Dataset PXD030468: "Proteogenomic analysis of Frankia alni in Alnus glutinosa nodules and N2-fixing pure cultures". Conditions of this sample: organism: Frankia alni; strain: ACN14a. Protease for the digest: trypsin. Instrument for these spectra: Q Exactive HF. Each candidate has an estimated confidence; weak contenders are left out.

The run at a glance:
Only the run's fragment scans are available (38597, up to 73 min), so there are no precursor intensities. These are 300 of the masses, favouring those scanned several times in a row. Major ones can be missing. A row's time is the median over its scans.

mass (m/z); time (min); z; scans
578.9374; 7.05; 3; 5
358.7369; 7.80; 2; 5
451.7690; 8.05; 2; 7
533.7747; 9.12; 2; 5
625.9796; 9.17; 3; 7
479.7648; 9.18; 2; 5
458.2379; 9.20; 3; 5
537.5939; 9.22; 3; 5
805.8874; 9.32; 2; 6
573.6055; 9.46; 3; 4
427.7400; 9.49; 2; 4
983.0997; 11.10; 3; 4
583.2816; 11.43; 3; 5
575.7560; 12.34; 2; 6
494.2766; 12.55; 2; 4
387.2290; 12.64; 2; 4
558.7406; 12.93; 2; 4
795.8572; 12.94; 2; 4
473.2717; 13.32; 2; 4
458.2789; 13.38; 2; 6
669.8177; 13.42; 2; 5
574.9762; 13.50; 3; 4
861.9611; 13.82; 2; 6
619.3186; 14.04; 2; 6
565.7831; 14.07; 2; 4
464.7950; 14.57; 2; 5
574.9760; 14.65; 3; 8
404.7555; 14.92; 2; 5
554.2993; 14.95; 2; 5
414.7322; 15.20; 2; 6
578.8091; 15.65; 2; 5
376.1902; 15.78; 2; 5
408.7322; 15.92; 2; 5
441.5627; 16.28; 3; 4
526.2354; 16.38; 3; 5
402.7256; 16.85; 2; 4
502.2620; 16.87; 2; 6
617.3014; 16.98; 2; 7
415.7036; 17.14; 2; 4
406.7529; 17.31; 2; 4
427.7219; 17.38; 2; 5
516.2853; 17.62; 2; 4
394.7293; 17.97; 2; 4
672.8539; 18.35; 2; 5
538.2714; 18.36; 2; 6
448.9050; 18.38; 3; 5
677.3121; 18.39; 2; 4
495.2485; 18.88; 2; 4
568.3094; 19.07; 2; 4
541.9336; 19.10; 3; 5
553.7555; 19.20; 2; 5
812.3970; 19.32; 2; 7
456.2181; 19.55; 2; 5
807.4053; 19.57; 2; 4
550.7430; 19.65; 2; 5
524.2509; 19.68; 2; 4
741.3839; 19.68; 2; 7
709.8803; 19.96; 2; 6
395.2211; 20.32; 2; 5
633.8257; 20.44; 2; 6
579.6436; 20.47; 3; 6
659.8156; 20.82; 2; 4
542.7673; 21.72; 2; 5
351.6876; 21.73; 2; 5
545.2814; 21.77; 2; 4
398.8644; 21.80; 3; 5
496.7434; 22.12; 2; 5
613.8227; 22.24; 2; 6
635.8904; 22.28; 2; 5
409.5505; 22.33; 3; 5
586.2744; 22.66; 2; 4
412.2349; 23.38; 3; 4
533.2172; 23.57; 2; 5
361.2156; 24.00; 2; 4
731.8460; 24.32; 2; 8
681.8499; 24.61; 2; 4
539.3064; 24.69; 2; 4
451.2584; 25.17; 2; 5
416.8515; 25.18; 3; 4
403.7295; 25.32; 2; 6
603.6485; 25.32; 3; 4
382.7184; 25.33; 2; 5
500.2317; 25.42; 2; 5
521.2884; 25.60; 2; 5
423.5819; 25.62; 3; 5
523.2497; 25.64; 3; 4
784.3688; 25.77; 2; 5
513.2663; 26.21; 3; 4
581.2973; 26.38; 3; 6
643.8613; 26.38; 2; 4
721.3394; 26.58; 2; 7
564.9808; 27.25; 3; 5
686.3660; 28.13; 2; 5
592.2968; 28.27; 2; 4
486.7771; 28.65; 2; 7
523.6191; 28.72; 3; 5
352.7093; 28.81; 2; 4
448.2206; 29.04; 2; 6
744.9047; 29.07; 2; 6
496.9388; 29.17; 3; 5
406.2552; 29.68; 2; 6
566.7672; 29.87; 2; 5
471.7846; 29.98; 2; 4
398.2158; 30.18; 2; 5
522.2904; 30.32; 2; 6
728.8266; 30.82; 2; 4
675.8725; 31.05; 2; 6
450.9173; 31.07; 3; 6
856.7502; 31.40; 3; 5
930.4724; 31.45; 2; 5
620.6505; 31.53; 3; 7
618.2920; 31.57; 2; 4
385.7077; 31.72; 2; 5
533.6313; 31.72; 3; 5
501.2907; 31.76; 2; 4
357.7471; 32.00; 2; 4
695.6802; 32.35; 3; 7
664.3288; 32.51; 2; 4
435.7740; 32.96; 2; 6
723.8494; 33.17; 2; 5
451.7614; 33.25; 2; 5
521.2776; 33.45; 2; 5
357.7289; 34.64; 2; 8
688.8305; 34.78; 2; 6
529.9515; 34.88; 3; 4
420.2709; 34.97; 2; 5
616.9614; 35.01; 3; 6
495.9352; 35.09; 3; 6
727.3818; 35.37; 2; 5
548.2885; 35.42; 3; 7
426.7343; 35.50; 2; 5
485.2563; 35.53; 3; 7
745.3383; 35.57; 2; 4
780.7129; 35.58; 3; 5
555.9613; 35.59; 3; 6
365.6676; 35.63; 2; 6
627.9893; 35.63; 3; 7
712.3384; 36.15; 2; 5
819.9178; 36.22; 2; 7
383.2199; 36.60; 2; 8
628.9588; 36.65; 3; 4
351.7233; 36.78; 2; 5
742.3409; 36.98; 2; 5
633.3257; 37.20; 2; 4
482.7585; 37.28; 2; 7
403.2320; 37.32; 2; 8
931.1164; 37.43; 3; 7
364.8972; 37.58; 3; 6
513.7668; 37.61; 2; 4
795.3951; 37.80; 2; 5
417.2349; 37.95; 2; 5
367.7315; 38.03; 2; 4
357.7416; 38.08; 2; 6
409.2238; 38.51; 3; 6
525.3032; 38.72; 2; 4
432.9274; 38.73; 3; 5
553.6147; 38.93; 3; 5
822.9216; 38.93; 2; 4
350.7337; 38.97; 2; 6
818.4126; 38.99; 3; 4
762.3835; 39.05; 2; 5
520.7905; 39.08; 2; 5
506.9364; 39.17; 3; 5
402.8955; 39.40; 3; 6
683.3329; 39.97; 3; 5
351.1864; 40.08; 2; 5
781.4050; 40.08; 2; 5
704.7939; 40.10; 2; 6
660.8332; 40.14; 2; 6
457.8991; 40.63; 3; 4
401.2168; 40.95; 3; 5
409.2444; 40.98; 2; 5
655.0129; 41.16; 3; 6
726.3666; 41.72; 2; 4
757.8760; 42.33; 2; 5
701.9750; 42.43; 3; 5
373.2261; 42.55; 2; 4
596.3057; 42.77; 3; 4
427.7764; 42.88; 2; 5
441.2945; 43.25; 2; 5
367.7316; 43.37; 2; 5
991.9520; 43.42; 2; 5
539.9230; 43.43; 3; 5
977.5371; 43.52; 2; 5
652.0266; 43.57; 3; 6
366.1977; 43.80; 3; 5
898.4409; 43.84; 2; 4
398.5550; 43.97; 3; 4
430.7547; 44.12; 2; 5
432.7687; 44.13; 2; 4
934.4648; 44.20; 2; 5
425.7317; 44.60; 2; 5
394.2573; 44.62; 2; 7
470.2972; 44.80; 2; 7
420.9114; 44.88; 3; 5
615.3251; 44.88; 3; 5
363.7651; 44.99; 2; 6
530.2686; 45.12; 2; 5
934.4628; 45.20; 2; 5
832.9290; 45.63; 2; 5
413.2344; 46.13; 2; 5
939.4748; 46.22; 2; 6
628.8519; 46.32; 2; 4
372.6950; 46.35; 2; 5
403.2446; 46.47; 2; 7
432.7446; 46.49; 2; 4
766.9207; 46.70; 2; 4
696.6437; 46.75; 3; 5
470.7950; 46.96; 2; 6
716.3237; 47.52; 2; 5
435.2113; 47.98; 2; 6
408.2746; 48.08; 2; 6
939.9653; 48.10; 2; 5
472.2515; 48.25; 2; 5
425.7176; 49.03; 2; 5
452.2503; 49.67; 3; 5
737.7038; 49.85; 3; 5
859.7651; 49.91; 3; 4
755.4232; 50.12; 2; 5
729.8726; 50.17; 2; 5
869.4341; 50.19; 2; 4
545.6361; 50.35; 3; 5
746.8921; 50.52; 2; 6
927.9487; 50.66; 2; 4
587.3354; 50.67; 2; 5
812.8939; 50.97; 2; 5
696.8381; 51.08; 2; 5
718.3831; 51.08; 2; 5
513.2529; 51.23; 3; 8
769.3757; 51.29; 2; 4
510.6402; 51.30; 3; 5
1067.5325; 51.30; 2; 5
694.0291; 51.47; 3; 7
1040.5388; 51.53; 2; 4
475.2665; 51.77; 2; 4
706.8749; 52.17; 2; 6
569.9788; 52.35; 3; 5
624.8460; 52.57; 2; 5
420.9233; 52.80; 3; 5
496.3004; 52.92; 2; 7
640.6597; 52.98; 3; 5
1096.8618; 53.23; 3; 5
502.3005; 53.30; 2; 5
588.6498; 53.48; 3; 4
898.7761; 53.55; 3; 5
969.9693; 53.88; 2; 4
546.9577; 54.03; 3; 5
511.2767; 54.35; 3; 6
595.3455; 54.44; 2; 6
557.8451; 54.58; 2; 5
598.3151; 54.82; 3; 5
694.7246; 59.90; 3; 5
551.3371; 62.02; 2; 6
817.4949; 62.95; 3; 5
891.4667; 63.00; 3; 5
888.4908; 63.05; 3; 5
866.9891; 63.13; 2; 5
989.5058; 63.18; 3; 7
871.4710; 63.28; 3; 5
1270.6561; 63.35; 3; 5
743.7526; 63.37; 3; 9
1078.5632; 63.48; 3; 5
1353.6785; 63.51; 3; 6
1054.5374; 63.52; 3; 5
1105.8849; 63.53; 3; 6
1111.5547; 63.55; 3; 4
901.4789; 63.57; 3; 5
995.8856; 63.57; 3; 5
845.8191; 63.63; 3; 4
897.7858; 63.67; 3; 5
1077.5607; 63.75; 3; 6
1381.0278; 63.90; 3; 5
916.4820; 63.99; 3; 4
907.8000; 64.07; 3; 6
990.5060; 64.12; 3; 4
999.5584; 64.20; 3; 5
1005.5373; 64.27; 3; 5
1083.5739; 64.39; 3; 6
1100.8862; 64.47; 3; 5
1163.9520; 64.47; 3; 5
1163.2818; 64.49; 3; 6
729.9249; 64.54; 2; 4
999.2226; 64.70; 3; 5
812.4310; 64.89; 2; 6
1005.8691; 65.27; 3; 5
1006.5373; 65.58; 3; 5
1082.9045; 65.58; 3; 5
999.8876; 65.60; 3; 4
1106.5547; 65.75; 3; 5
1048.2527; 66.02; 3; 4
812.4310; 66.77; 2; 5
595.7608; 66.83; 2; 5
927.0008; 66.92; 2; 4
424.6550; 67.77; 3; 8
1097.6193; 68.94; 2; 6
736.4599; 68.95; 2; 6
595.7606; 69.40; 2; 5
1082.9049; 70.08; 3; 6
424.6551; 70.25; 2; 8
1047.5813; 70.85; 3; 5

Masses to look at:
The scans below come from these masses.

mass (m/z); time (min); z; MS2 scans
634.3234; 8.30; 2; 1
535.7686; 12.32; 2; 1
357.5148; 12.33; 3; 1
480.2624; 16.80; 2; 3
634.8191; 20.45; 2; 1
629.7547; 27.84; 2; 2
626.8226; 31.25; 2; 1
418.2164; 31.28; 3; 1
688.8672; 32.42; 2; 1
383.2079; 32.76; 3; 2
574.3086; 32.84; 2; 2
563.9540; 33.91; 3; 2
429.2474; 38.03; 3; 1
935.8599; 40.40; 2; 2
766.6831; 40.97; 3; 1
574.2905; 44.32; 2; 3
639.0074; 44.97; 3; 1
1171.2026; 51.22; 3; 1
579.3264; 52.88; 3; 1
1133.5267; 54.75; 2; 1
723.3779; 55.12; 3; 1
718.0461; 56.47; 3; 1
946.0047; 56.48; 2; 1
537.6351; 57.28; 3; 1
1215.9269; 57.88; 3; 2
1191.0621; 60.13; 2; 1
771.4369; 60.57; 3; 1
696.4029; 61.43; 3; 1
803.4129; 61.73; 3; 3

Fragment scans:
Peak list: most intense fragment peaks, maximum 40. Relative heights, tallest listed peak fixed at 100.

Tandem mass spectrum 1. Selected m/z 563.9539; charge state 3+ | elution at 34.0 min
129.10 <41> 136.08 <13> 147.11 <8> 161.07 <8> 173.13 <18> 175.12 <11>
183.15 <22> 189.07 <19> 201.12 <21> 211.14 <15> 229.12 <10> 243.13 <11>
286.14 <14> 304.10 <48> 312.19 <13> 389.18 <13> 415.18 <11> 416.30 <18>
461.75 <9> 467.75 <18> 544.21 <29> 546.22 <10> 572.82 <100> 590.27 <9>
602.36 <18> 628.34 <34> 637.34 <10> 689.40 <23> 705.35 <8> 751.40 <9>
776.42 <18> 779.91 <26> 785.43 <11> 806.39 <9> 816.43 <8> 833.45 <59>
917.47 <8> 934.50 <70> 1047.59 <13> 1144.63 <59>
Ranked matches:
* MGDITPLTGSN[+0.9840]GEIRK (favoured, 75%)
Annotated peaks: 129.10 y1-H2O; 147.11 y1; 161.07 a2; 189.07 b2; 286.14 int(GDI); 304.10 b3; 312.19 int(ITP); 415.18 int(N[+0.9840]GEI); 416.30 y3; 602.36 y5; 628.34 y12-H2O(2+); 637.34 y12(2+); 751.40 y14(2+); 779.91 y15(2+)

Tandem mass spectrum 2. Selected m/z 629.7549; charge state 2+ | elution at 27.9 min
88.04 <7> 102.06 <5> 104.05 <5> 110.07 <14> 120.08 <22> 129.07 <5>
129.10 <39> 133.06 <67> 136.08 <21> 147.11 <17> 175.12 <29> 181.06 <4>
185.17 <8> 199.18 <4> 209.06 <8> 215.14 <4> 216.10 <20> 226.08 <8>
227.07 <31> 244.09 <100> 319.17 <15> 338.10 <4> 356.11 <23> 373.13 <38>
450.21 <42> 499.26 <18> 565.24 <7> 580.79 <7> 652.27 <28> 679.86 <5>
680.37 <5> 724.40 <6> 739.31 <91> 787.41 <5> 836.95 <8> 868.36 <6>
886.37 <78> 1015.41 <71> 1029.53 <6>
Ranked matches:
* DQEFSSDMGSR (secure, 99%)
Annotated peaks: 88.04 a1; 102.06 immonium E; 104.05 immonium M; 120.08 immonium F; 175.12 y1; 216.10 a2; 226.08 b2-H2O; 227.07 b2-NH3; 244.09 b2; 319.17 y3; 356.11 b3-NH3; 373.13 b3; 450.21 y4; 565.24 y5; 652.27 y6; 739.31 y7; 868.36 y8-H2O; 886.37 y8; 1015.41 y9

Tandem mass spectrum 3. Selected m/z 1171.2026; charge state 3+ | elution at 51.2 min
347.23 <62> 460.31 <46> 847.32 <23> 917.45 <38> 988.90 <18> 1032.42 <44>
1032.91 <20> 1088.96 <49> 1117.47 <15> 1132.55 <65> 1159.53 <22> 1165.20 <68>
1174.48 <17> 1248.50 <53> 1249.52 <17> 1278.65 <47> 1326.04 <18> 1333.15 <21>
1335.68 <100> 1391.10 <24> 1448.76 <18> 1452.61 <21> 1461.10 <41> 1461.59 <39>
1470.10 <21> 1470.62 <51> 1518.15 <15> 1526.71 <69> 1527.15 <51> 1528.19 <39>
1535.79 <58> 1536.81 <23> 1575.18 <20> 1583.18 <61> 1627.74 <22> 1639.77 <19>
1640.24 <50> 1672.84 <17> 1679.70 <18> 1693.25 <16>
Ranked matches:
* KEAENC[+57.0215]DC[+57.0215]LQGFQVC[+57.0215]HSLGGGTGSGMGTLLISK (secure, 99%)
Annotated peaks: 347.23 y3; 460.31 y4; 847.32 b7; 988.90 b16(2+); 1032.42 b17(2+); 1088.96 b18(2+); 1117.47 b19(2+); 1132.55 y23(2+); 1165.20 parent-H2O(3+); 1174.48 b21(2+); 1248.50 b10; 1278.65 y14; 1333.15 y26(2+); 1335.68 y15; 1391.10 b26(2+); 1448.76 y16; 1452.61 b12; 1461.10 b28-H2O(2+); 1461.59 b28-NH3(2+); 1470.10 b28(2+); 1470.62 b28(2+) M+1; 1518.15 b29-NH3(2+); 1535.79 y17; 1583.18 b30(2+); 1627.74 y31(2+); 1639.77 b31(2+); 1672.84 y18; 1679.70 b14

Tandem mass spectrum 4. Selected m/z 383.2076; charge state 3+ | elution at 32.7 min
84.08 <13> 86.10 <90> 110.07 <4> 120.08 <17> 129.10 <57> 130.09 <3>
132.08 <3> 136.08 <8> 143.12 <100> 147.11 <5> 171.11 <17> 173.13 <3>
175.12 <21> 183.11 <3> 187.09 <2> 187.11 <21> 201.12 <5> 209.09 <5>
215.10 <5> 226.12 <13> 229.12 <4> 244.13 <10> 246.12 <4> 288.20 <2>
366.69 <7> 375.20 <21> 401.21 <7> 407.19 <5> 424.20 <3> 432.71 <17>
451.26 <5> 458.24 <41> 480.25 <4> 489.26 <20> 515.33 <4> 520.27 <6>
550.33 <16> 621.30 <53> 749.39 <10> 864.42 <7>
Ranked matches:
* GLLDKYGPER (secure, 99%)
Annotated peaks: 84.08 immonium K-NH3; 86.10 immonium L/I; 136.08 immonium Y; 143.12 a2; 171.11 b2; 175.12 y1; 201.12 int(LD-CO); 229.12 int(LD); 244.13 int(DK); 366.69 y6-NH3(2+); 375.20 y6(2+); 401.21 y3; 407.19 int(DKY); 424.20 y7-NH3(2+); 432.71 y7(2+); 458.24 y4; 480.25 y8-H2O(2+); 489.26 y8(2+); 520.27 int(LDKY); 621.30 y5; 749.39 y6; 864.42 y7

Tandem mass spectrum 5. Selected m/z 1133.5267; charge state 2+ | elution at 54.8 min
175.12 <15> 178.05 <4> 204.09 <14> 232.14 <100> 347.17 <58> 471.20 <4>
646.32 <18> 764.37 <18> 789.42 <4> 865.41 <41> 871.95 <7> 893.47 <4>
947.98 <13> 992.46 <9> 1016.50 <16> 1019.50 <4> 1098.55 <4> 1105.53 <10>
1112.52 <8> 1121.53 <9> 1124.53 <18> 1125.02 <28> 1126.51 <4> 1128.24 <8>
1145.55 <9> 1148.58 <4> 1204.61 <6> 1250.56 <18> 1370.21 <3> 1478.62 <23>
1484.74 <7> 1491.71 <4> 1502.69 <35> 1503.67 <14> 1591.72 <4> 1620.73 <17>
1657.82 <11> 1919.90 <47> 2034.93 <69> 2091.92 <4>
Ranked matches:
* LYMEARPMEEGLAEAIDDGR (secure, 99%)
Annotated peaks: 175.12 y1; 232.14 y2; 347.17 y3; 646.32 y6; 764.37 b6; 865.41 y16(2+); 992.46 b8; 1016.50 y10; 1121.53 b9; 1124.53 parent-H2O(2+); 1125.02 parent-NH3(2+); 1145.55 y11; 1250.56 b10; 1491.71 b13; 1502.69 y14; 1620.73 b14; 1919.90 b17; 2034.93 b18; 2091.92 b19

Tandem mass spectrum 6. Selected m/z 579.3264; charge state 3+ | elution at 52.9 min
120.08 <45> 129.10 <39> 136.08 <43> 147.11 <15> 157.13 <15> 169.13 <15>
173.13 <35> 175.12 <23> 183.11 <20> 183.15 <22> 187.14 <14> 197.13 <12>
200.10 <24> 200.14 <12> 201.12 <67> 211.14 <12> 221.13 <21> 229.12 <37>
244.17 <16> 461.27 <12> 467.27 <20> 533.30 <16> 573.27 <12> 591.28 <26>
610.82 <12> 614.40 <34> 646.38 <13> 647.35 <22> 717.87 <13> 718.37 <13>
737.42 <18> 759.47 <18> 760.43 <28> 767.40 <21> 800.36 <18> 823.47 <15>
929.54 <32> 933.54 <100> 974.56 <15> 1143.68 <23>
Ranked matches: unassigned

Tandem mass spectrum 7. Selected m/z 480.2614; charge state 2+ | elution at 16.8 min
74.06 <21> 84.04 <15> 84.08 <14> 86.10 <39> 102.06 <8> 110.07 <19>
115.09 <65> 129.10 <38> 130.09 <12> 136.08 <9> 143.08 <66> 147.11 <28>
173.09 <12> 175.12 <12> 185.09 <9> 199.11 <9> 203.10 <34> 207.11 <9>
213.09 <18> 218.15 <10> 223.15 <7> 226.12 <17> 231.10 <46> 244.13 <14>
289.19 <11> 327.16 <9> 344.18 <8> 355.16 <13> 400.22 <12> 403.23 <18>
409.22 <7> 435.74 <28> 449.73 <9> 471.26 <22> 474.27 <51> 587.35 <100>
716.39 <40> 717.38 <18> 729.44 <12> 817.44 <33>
Ranked matches:
* AATELANAAK (secure, 99%)
Annotated peaks: 74.06 immonium T; 84.04 immonium E-H2O; 84.08 immonium K-NH3; 86.10 immonium L/I; 102.06 immonium E; 115.09 a2; 129.10 y1-H2O; 130.09 y1-NH3; 143.08 b2; 147.11 y1; 173.09 int(AT); 203.10 int(TE-CO); 213.09 int(TE-H2O); 218.15 y2; 226.12 b3-H2O; 231.10 int(TE); 244.13 b3; 289.19 y3; 344.18 int(TEL); 355.16 b4-H2O; 400.22 y8-H2O(2+); 403.23 y4; 409.22 y8(2+); 435.74 y9-H2O(2+); 471.26 parent-H2O(2+); 474.27 y5; 587.35 y6; 716.39 y7; 817.44 y8

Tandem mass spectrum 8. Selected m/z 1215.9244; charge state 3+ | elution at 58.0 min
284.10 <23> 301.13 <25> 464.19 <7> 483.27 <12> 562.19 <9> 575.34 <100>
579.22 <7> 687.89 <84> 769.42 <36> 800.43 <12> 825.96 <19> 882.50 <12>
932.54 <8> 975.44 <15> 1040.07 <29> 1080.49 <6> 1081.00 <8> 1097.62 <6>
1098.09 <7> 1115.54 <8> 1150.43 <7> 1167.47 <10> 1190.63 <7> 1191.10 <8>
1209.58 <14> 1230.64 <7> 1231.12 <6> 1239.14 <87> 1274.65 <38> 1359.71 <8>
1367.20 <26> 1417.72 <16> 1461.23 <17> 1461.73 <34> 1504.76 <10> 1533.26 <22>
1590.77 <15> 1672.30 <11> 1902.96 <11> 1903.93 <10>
Ranked matches:
* WNYDGSSTGQAPGEDSEVILYPQAIFKDPFRR via the M+2 peak (secure, 99%)
Annotated peaks: 284.10 b2-NH3; 301.13 b2; 464.19 b3; 483.27 y7(2+); 562.19 b4-NH3; 575.34 y4; 579.22 b4; 687.89 y11(2+); 769.42 y12(2+); 825.96 y13(2+); 882.50 y14(2+); 1040.07 y17(2+); 1150.43 b11-NH3; 1167.47 b11; 1190.63 y20(2+); 1209.58 parent-NH3(3+); 1230.64 y21-NH3(2+); 1239.14 y21(2+); 1274.65 y22(2+); 1367.20 y24(2+); 1417.72 y25(2+); 1461.23 y26(2+); 1461.73 y26(2+) M+1; 1504.76 y27(2+); 1533.26 y28(2+); 1590.77 y29(2+); 1672.30 y30(2+)

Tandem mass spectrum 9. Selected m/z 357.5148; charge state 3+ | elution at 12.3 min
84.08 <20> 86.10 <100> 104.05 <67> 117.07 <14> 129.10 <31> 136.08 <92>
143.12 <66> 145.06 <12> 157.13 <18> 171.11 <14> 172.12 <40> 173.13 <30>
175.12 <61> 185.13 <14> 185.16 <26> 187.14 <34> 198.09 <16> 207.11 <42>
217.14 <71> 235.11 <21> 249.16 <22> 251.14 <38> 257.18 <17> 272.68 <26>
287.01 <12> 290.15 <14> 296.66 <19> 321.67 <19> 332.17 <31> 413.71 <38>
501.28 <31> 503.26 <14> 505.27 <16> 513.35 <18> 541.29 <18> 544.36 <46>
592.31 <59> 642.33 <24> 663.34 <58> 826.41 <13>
Ranked matches:
* MIYASSKDR (probable, 85%)
* MLYASSKDR (outside chance, 15%)
The I/L forms fit the peaks equally well.
Annotated peaks (first sequence): 84.08 immonium K-NH3; 86.10 immonium L/I; 104.05 immonium M; 136.08 immonium Y; 175.12 y1; 207.11 int(YA-CO); 217.14 a2; 235.11 int(YA); 290.15 y2; 296.66 y5(2+); 332.17 y6(2+); 413.71 y7(2+); 505.27 y4; 592.31 y5; 663.34 y6; 826.41 y7

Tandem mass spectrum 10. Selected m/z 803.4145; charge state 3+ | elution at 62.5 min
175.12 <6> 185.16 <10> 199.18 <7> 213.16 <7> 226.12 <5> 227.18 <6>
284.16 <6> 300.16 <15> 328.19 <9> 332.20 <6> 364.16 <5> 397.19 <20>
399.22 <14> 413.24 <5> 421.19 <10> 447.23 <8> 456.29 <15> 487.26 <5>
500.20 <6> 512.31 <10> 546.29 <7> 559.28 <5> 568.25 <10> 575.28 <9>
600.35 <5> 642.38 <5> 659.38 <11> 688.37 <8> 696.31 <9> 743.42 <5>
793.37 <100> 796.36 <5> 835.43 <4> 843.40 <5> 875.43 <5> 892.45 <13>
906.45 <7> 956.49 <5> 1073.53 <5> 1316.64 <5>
Ranked matches: not identified

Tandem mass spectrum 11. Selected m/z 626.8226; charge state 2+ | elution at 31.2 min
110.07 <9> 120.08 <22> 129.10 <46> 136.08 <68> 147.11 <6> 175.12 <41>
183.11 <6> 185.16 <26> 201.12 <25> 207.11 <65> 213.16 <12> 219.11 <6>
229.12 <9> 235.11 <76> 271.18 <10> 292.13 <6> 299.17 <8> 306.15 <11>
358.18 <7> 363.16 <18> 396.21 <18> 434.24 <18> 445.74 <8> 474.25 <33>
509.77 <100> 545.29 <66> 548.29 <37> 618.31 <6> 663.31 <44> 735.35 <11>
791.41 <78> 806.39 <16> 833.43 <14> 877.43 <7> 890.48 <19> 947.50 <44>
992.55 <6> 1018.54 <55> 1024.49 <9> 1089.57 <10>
Ranked matches: unassigned

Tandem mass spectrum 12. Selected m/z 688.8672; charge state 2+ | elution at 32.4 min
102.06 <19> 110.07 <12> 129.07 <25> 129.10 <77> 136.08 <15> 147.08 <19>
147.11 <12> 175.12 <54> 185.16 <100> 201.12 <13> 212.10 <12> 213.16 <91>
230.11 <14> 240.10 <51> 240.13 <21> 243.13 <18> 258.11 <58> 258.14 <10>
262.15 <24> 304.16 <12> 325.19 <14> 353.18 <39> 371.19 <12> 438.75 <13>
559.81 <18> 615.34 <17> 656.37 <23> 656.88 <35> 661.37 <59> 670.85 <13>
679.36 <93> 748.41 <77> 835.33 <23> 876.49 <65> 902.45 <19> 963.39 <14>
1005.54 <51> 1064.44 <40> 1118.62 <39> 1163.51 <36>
Ranked matches:
* EQLEKSPFLER via the M+1 peak (secure, 99%)
Annotated peaks: 102.06 a1; 175.12 y1; 230.11 a2; 240.10 b2-H2O; 243.13 int(LE); 258.11 b2; 304.16 y2; 353.18 b3-H2O; 371.19 b3; 438.75 y7(2+); 559.81 y9(2+); 615.34 y10-NH3(2+); 661.37 y5; 679.36 parent-H2O(2+); 748.41 y6; 876.49 y7; 1005.54 y8; 1118.62 y9

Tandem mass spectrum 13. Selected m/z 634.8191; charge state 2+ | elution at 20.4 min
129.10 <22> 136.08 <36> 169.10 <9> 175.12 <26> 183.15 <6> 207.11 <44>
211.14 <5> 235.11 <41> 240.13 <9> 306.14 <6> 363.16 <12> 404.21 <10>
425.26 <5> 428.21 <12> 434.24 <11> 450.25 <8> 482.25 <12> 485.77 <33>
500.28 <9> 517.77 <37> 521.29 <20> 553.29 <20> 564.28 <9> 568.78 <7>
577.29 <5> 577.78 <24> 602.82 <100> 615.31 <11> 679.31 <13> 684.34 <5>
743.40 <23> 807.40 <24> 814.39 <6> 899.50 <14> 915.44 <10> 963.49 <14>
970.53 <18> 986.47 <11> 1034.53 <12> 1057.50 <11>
Ranked matches: no peptide assigned

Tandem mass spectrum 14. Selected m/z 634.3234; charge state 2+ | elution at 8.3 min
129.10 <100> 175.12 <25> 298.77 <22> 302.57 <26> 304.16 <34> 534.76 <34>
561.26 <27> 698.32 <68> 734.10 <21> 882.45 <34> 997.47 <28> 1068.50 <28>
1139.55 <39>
Ranked matches:
* KAADALHQEER (secure, 99%)
Annotated peaks: 175.12 y1; 304.16 y2; 534.76 y9(2+); 561.26 y4; 698.32 y5; 882.45 y7; 997.47 y8; 1139.55 y10

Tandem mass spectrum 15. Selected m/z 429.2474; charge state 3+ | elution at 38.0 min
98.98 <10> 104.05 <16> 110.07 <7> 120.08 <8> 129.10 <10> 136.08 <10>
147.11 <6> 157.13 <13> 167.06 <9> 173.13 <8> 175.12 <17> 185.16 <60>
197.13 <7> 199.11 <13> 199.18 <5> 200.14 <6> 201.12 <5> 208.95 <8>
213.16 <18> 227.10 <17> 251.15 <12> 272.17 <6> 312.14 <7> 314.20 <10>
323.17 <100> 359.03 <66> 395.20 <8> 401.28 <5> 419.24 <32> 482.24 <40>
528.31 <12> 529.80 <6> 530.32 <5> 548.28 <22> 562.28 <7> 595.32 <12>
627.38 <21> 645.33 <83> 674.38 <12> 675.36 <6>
Ranked matches:
* KAAVSAMPELLR (probable, 90%)
Annotated peaks: 104.05 immonium M; 175.12 y1; 200.14 b2; 314.20 y5(2+); 401.28 y3; 528.31 b6; 530.32 y4; 627.38 y5

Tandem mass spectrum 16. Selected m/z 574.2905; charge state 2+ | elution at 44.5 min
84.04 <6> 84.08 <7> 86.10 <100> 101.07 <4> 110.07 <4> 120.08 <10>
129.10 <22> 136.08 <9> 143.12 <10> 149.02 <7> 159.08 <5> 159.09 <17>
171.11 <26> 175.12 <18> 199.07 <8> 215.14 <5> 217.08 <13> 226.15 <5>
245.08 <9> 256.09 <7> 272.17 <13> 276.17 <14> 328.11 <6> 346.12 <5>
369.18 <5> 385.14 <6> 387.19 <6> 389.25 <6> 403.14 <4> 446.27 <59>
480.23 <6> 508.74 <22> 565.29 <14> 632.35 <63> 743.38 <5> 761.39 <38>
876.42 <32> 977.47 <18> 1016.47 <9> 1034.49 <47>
Ranked matches:
* LGTDEWGLTR (secure, 99%)
Annotated peaks: 84.04 immonium E-H2O; 86.10 immonium L/I; 143.12 a2; 159.08 int(GT); 159.09 immonium W; 171.11 b2; 175.12 y1; 199.07 int(TD-H2O); 215.14 int(LT); 217.08 int(TD); 245.08 int(DE); 276.17 y2; 328.11 int(TDE-H2O); 346.12 int(TDE); 369.18 b4-H2O; 387.19 b4; 389.25 y3; 403.14 int(GTDE); 446.27 y4; 508.74 y9-H2O(2+); 565.29 parent-H2O(2+); 632.35 y5; 743.38 y6-H2O; 761.39 y6; 876.42 y7; 977.47 y8; 1016.47 y9-H2O; 1034.49 y9

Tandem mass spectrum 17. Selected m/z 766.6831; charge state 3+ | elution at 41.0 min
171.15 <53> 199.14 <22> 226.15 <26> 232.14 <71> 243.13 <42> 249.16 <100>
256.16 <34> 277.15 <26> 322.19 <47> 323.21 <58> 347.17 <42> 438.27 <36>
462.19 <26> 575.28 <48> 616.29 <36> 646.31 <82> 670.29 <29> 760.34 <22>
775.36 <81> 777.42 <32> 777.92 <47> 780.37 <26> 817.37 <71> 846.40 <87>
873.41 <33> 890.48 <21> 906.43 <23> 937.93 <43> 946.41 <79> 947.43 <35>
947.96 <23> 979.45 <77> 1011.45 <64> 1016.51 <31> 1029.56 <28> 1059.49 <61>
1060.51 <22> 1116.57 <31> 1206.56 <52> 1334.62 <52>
Compared with scan 5, the neutral mass is about 31.99 Da heavier. Shared peaks include that scan's y2, y3, y6 and y10.
Ranked matches:
* LYM[+15.9949]EARPM[+15.9949]EEGLAEAIDDGR (secure, 99%)
Annotated peaks: 232.14 y2; 249.16 a2; 277.15 b2; 347.17 y3; 462.19 y4; 575.28 y5; 646.31 y6; 670.29 b11(2+); 775.36 y7; 780.37 b6; 846.40 y8; 873.41 y16(2+); 937.93 y17(2+); 979.45 y18-CH4SO(2+); 1011.45 y18(2+); 1016.51 y10

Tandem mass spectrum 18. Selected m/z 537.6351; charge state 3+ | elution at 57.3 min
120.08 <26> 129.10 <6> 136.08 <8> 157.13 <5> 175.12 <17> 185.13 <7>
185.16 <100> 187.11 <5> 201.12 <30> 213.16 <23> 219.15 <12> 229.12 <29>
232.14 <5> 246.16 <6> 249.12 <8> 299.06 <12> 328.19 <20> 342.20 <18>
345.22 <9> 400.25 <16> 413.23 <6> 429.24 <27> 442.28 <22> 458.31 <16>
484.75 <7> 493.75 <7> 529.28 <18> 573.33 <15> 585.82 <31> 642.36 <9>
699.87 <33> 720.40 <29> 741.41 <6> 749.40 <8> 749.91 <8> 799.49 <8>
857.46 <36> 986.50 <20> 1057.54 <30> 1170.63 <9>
Ranked matches:
* LVDILAQ[+0.9840]HFDIVAR (secure, 99%)
Annotated peaks: 120.08 immonium F; 157.13 int(LA-CO); 175.12 y1; 185.13 int(LA); 185.16 a2; 201.12 int(DI-CO); 213.16 b2; 229.12 int(DI); 246.16 y2; 328.19 b3; 342.20 int(DIL); 345.22 y3; 429.24 y7(2+); 458.31 y4; 484.75 y8-H2O(2+); 493.75 y8(2+); 529.28 y9(2+); 573.33 y5; 585.82 y10(2+); 642.36 y11(2+); 699.87 y12(2+); 720.40 y6; 749.40 y13(2+); 749.91 y13(2+) M+1; 857.46 y7; 986.50 y8; 1057.54 y9; 1170.63 y10

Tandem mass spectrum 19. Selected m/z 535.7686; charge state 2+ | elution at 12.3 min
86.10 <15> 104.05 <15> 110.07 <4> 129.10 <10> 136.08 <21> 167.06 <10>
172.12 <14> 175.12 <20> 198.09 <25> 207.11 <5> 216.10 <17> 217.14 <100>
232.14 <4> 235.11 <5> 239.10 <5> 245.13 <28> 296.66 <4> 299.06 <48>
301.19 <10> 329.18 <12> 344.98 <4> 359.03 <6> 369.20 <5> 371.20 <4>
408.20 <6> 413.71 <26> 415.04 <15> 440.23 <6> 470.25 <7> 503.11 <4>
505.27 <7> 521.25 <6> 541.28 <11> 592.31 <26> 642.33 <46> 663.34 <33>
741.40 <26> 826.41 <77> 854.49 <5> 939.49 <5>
The same neutral mass as scan 9, in a different charge state and at about the same time. Shared peaks include scan 9's y1, y4, y5, y5(2+), y6, y7 and y7(2+).
Ranked matches:
* MIYASSKDR (probable, 85%)
* MLYASSKDR (outside chance, 15%)
The I/L forms fit the peaks equally well.
Annotated peaks (first sequence): 86.10 immonium L/I; 104.05 immonium M; 136.08 immonium Y; 175.12 y1; 207.11 int(YA-CO); 217.14 a2; 235.11 int(YA); 245.13 b2; 296.66 y5(2+); 408.20 b3; 413.71 y7(2+); 470.25 y8(2+); 505.27 y4; 592.31 y5; 663.34 y6; 826.41 y7; 939.49 y8

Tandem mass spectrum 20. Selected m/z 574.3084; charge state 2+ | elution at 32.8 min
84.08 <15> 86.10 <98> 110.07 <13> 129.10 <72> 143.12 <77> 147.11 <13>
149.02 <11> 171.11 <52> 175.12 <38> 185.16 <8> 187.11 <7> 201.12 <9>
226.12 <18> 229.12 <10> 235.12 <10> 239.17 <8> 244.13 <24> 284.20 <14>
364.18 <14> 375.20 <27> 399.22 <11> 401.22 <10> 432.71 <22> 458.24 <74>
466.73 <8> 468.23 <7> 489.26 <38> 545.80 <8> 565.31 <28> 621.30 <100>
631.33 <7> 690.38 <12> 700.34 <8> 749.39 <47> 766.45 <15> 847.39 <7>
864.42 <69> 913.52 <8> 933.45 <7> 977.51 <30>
Same neutral mass as scan 4, in a different charge state and at about the same time. The peaks in common include that scan's y3, y4, y5, y6, y6(2+), y7, y7(2+) and y8(2+).
Ranked matches:
* GLLDKYGPER (secure, 99%)
Annotated peaks: 84.08 immonium K-NH3; 86.10 immonium L/I; 143.12 a2; 171.11 b2; 175.12 y1; 201.12 int(LD-CO); 229.12 int(LD); 244.13 int(DK); 284.20 b3; 375.20 y6(2+); 399.22 b4; 401.22 y3; 432.71 y7(2+); 458.24 y4; 489.26 y8(2+); 545.80 y9(2+); 621.30 y5; 690.38 b6; 749.39 y6; 847.39 y7-NH3; 864.42 y7; 977.51 y8

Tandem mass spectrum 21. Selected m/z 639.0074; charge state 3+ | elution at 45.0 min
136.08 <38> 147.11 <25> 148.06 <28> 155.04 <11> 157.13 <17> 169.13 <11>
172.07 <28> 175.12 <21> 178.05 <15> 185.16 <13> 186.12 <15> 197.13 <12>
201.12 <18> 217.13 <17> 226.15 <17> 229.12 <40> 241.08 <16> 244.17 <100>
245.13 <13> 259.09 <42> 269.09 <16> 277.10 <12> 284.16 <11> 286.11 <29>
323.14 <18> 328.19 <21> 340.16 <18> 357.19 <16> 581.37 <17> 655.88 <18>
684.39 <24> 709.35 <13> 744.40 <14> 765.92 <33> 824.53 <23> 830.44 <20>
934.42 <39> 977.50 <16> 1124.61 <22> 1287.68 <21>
Ranked matches:
* GNNVYGPNQFPEKLIPK (secure, 99%)
Annotated peaks: 136.08 immonium Y; 147.11 y1; 155.04 b2-NH3; 172.07 b2; 226.15 y2-H2O; 244.17 y2; 269.09 b3-NH3; 286.11 b3; 340.16 int(PNQ); 581.37 int(PEKLI); 655.88 y11(2+); 684.39 y12(2+); 765.92 y13(2+); 824.53 y7

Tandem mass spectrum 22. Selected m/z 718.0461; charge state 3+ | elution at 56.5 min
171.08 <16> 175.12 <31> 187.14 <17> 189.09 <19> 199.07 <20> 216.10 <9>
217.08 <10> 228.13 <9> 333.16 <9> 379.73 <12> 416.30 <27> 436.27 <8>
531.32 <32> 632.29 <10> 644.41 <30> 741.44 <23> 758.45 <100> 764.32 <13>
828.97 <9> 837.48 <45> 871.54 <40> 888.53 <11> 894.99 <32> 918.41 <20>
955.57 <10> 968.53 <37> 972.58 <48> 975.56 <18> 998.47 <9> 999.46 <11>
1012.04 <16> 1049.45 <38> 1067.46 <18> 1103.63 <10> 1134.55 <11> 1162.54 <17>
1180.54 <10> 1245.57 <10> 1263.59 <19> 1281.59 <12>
Ranked matches: no reliable match

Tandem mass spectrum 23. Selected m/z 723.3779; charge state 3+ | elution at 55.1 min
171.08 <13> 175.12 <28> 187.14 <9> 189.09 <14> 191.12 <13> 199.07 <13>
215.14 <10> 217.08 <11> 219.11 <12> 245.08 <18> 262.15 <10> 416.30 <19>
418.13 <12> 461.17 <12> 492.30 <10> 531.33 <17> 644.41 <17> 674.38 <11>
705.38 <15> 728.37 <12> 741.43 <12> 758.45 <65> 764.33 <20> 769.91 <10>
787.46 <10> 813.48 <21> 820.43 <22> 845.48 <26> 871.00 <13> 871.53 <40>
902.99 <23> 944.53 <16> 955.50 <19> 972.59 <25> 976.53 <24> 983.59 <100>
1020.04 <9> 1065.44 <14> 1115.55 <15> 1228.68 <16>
Ranked matches: unassigned

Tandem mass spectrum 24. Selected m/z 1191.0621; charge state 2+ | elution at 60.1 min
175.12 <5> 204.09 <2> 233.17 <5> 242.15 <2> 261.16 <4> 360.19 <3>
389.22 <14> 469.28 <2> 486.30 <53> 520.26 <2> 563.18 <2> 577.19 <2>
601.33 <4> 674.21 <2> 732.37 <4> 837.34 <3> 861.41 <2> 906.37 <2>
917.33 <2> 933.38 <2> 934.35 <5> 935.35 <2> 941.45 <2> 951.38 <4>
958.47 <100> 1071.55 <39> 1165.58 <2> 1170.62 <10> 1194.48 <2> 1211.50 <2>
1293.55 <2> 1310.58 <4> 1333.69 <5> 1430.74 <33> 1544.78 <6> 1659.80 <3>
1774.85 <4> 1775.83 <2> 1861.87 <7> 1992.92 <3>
Ranked matches:
* FLQMSDDNPYVIPEMDPTLR (secure, 99%)
Annotated peaks: 175.12 y1; 233.17 a2; 242.15 int(LQ); 261.16 b2; 360.19 int(PYV); 389.22 b3; 469.28 y4-NH3; 486.30 y4; 520.26 b4; 601.33 y5; 732.37 y6; 837.34 b7; 861.41 y7; 933.38 b8-H2O; 934.35 b8-NH3; 941.45 y8-NH3; 951.38 b8; 958.47 y8; 1071.55 y9; 1170.62 y10; 1194.48 b10-NH3; 1211.50 b10; 1293.55 b11-NH3; 1310.58 b11; 1333.69 y11; 1430.74 y12; 1544.78 y13; 1659.80 y14; 1774.85 y15; 1861.87 y16; 1992.92 y17

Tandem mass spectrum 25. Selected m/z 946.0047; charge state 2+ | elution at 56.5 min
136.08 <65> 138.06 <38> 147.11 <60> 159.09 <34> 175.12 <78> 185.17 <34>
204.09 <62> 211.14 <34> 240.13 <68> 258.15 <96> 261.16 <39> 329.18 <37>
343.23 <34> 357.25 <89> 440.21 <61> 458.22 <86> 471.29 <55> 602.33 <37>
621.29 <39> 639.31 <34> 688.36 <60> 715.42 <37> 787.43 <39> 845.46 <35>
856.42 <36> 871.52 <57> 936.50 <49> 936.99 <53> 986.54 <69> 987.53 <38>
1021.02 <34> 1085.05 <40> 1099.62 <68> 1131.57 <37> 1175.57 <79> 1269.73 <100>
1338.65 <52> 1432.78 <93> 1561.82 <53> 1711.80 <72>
Ranked matches:
* EAKEYGLIDGVIMNPLK via the M+1 peak (secure, 99%)
Annotated peaks: 136.08 immonium Y; 147.11 y1; 211.14 int(PL); 240.13 int(KE-H2O); 258.15 int(KE); 329.18 b3; 357.25 y3; 440.21 b4-H2O; 458.22 b4; 471.29 y4; 602.33 y5; 621.29 b5; 715.42 y6; 845.46 y15(2+); 871.52 y8; 936.50 parent-H2O(2+); 936.99 parent-NH3(2+); 986.54 y9; 1099.62 y10; 1175.57 b11; 1269.73 y12; 1432.78 y13; 1561.82 y14

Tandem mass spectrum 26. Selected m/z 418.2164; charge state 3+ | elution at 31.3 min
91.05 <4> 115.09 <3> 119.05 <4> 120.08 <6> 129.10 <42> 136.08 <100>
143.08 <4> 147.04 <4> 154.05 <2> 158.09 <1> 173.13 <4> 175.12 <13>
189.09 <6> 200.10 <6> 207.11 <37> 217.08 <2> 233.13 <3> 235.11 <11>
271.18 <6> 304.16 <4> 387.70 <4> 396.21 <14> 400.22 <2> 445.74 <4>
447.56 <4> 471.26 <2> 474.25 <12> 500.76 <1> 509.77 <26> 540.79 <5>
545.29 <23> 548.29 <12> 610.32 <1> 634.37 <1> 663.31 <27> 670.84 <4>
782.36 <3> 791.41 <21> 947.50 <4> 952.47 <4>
Ranked matches: none found

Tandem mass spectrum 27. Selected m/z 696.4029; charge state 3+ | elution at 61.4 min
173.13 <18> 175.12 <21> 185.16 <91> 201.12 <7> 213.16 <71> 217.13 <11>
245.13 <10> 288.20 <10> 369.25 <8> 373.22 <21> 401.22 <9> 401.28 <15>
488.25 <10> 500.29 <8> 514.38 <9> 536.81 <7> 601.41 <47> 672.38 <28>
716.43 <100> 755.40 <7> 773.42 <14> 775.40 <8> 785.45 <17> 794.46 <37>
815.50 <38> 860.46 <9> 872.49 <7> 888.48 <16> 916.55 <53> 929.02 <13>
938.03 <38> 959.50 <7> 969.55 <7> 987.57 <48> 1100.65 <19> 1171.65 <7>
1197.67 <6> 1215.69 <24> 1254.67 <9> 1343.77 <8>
Ranked matches:
* LVVGMPFKDLATVDSILLR (secure, 99%)
Annotated peaks: 173.13 int(TV-CO); 175.12 y1; 185.16 a2; 201.12 int(TV); 213.16 b2; 217.13 int(PF-CO); 245.13 int(PF); 288.20 y2; 369.25 b4; 373.22 int(PFK); 401.28 y3; 488.25 int(PFKD); 500.29 b5; 514.38 y4; 601.41 y5; 716.43 y6; 785.45 y14-H2O(2+); 794.46 y14(2+); 815.50 y7; 888.48 y16(2+); 916.55 y8; 929.02 y17-H2O(2+); 938.03 y17(2+); 987.57 y9; 1100.65 y10; 1171.65 b11; 1197.67 y11-H2O; 1215.69 y11; 1254.67 b12-H2O; 1343.77 y12

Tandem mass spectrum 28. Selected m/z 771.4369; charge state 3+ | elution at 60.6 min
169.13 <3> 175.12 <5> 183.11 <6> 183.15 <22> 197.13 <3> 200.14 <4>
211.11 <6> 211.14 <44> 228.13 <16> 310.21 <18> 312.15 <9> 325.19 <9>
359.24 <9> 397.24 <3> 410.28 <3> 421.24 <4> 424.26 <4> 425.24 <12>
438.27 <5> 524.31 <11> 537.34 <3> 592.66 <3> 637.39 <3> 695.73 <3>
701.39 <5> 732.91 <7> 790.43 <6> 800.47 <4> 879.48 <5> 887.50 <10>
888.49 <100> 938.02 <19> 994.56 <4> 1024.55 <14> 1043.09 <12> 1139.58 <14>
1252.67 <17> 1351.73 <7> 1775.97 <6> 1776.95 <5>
Ranked matches: no peptide assigned

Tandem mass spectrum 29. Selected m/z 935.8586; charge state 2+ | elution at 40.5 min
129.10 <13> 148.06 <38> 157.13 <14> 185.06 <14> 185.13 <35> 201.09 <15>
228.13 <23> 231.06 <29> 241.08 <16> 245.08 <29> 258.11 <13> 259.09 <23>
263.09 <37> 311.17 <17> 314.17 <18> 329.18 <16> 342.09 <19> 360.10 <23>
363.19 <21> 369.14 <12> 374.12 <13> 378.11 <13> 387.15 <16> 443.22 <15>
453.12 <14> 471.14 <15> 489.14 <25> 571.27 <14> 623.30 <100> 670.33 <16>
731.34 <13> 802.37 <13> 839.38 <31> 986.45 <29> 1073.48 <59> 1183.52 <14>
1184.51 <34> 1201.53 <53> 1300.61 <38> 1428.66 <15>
Ranked matches: no confident match

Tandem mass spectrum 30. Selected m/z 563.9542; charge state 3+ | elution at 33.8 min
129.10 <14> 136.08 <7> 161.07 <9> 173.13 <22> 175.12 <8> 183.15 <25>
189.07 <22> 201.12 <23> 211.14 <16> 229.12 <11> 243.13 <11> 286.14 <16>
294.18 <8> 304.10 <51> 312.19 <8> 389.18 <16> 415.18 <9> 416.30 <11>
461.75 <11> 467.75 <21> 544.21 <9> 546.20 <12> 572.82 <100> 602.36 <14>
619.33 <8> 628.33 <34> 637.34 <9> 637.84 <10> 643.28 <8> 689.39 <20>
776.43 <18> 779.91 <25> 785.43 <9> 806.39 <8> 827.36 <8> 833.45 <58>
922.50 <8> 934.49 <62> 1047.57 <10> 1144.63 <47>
Ranked matches:
* MGDITPLTGSN[+0.9840]GEIRK (favoured, 75%)
Annotated peaks: 129.10 y1-H2O; 161.07 a2; 189.07 b2; 286.14 int(GDI); 294.18 int(ITP-H2O); 304.10 b3; 312.19 int(ITP); 415.18 int(N[+0.9840]GEI); 416.30 y3; 602.36 y5; 628.33 y12-H2O(2+); 637.34 y12(2+); 637.84 y12(2+) M+1; 779.91 y15(2+)

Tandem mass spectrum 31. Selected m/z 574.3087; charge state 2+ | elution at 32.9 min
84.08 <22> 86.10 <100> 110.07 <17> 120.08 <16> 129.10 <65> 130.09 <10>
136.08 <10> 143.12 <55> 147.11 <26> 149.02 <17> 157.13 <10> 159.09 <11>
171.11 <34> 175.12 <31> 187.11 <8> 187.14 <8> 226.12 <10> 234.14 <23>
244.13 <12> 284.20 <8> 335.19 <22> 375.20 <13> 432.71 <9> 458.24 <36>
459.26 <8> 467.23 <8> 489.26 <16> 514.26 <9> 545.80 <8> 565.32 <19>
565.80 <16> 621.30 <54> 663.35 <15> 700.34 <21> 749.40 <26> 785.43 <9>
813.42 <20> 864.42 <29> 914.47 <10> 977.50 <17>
The same precursor as scan 20 and at about the same time. Shared peaks include scan 20's y5, y6, y6(2+), y7, y7(2+), y8, y8(2+) and y9(2+).
Ranked matches:
* GLLDKYGPER (secure, 99%)
Annotated peaks: 84.08 immonium K-NH3; 86.10 immonium L/I; 136.08 immonium Y; 143.12 a2; 171.11 b2; 175.12 y1; 244.13 int(DK); 284.20 b3; 375.20 y6(2+); 432.71 y7(2+); 458.24 y4; 489.26 y8(2+); 545.80 y9(2+); 621.30 y5; 749.40 y6; 864.42 y7; 977.50 y8

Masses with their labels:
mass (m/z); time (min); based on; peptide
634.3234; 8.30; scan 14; KAADALHQEER
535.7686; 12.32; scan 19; MIYASSKDR
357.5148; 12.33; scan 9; MIYASSKDR
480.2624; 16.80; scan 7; AATELANAAK
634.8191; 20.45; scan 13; not assigned
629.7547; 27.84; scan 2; DQEFSSDMGSR
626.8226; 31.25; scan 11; not assigned
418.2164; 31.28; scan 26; not assigned
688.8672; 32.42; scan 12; EQLEKSPFLER via the M+1 peak
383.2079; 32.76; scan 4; GLLDKYGPER
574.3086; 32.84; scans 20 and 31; GLLDKYGPER
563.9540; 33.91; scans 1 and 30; MGDITPLTGSN[+0.9840]GEIRK (uncertain)
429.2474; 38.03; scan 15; KAAVSAMPELLR
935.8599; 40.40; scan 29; not assigned
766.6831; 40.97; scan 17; LYM[+15.9949]EARPM[+15.9949]EEGLAEAIDDGR
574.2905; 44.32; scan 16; LGTDEWGLTR
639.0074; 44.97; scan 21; GNNVYGPNQFPEKLIPK
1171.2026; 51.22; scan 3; KEAENC[+57.0215]DC[+57.0215]LQGFQVC[+57.0215]HSLGGGTGSGMGTLLISK
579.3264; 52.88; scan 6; not assigned
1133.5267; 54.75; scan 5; LYMEARPMEEGLAEAIDDGR
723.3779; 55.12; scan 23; not assigned
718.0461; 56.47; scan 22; not assigned
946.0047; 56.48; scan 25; EAKEYGLIDGVIMNPLK via the M+1 peak
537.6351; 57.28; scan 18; LVDILAQ[+0.9840]HFDIVAR
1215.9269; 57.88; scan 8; WNYDGSSTGQAPGEDSEVILYPQAIFKDPFRR via the M+2 peak
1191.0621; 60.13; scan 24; FLQMSDDNPYVIPEMDPTLR
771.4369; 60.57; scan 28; not assigned
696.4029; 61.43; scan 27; LVVGMPFKDLATVDSILLR
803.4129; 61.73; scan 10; not assigned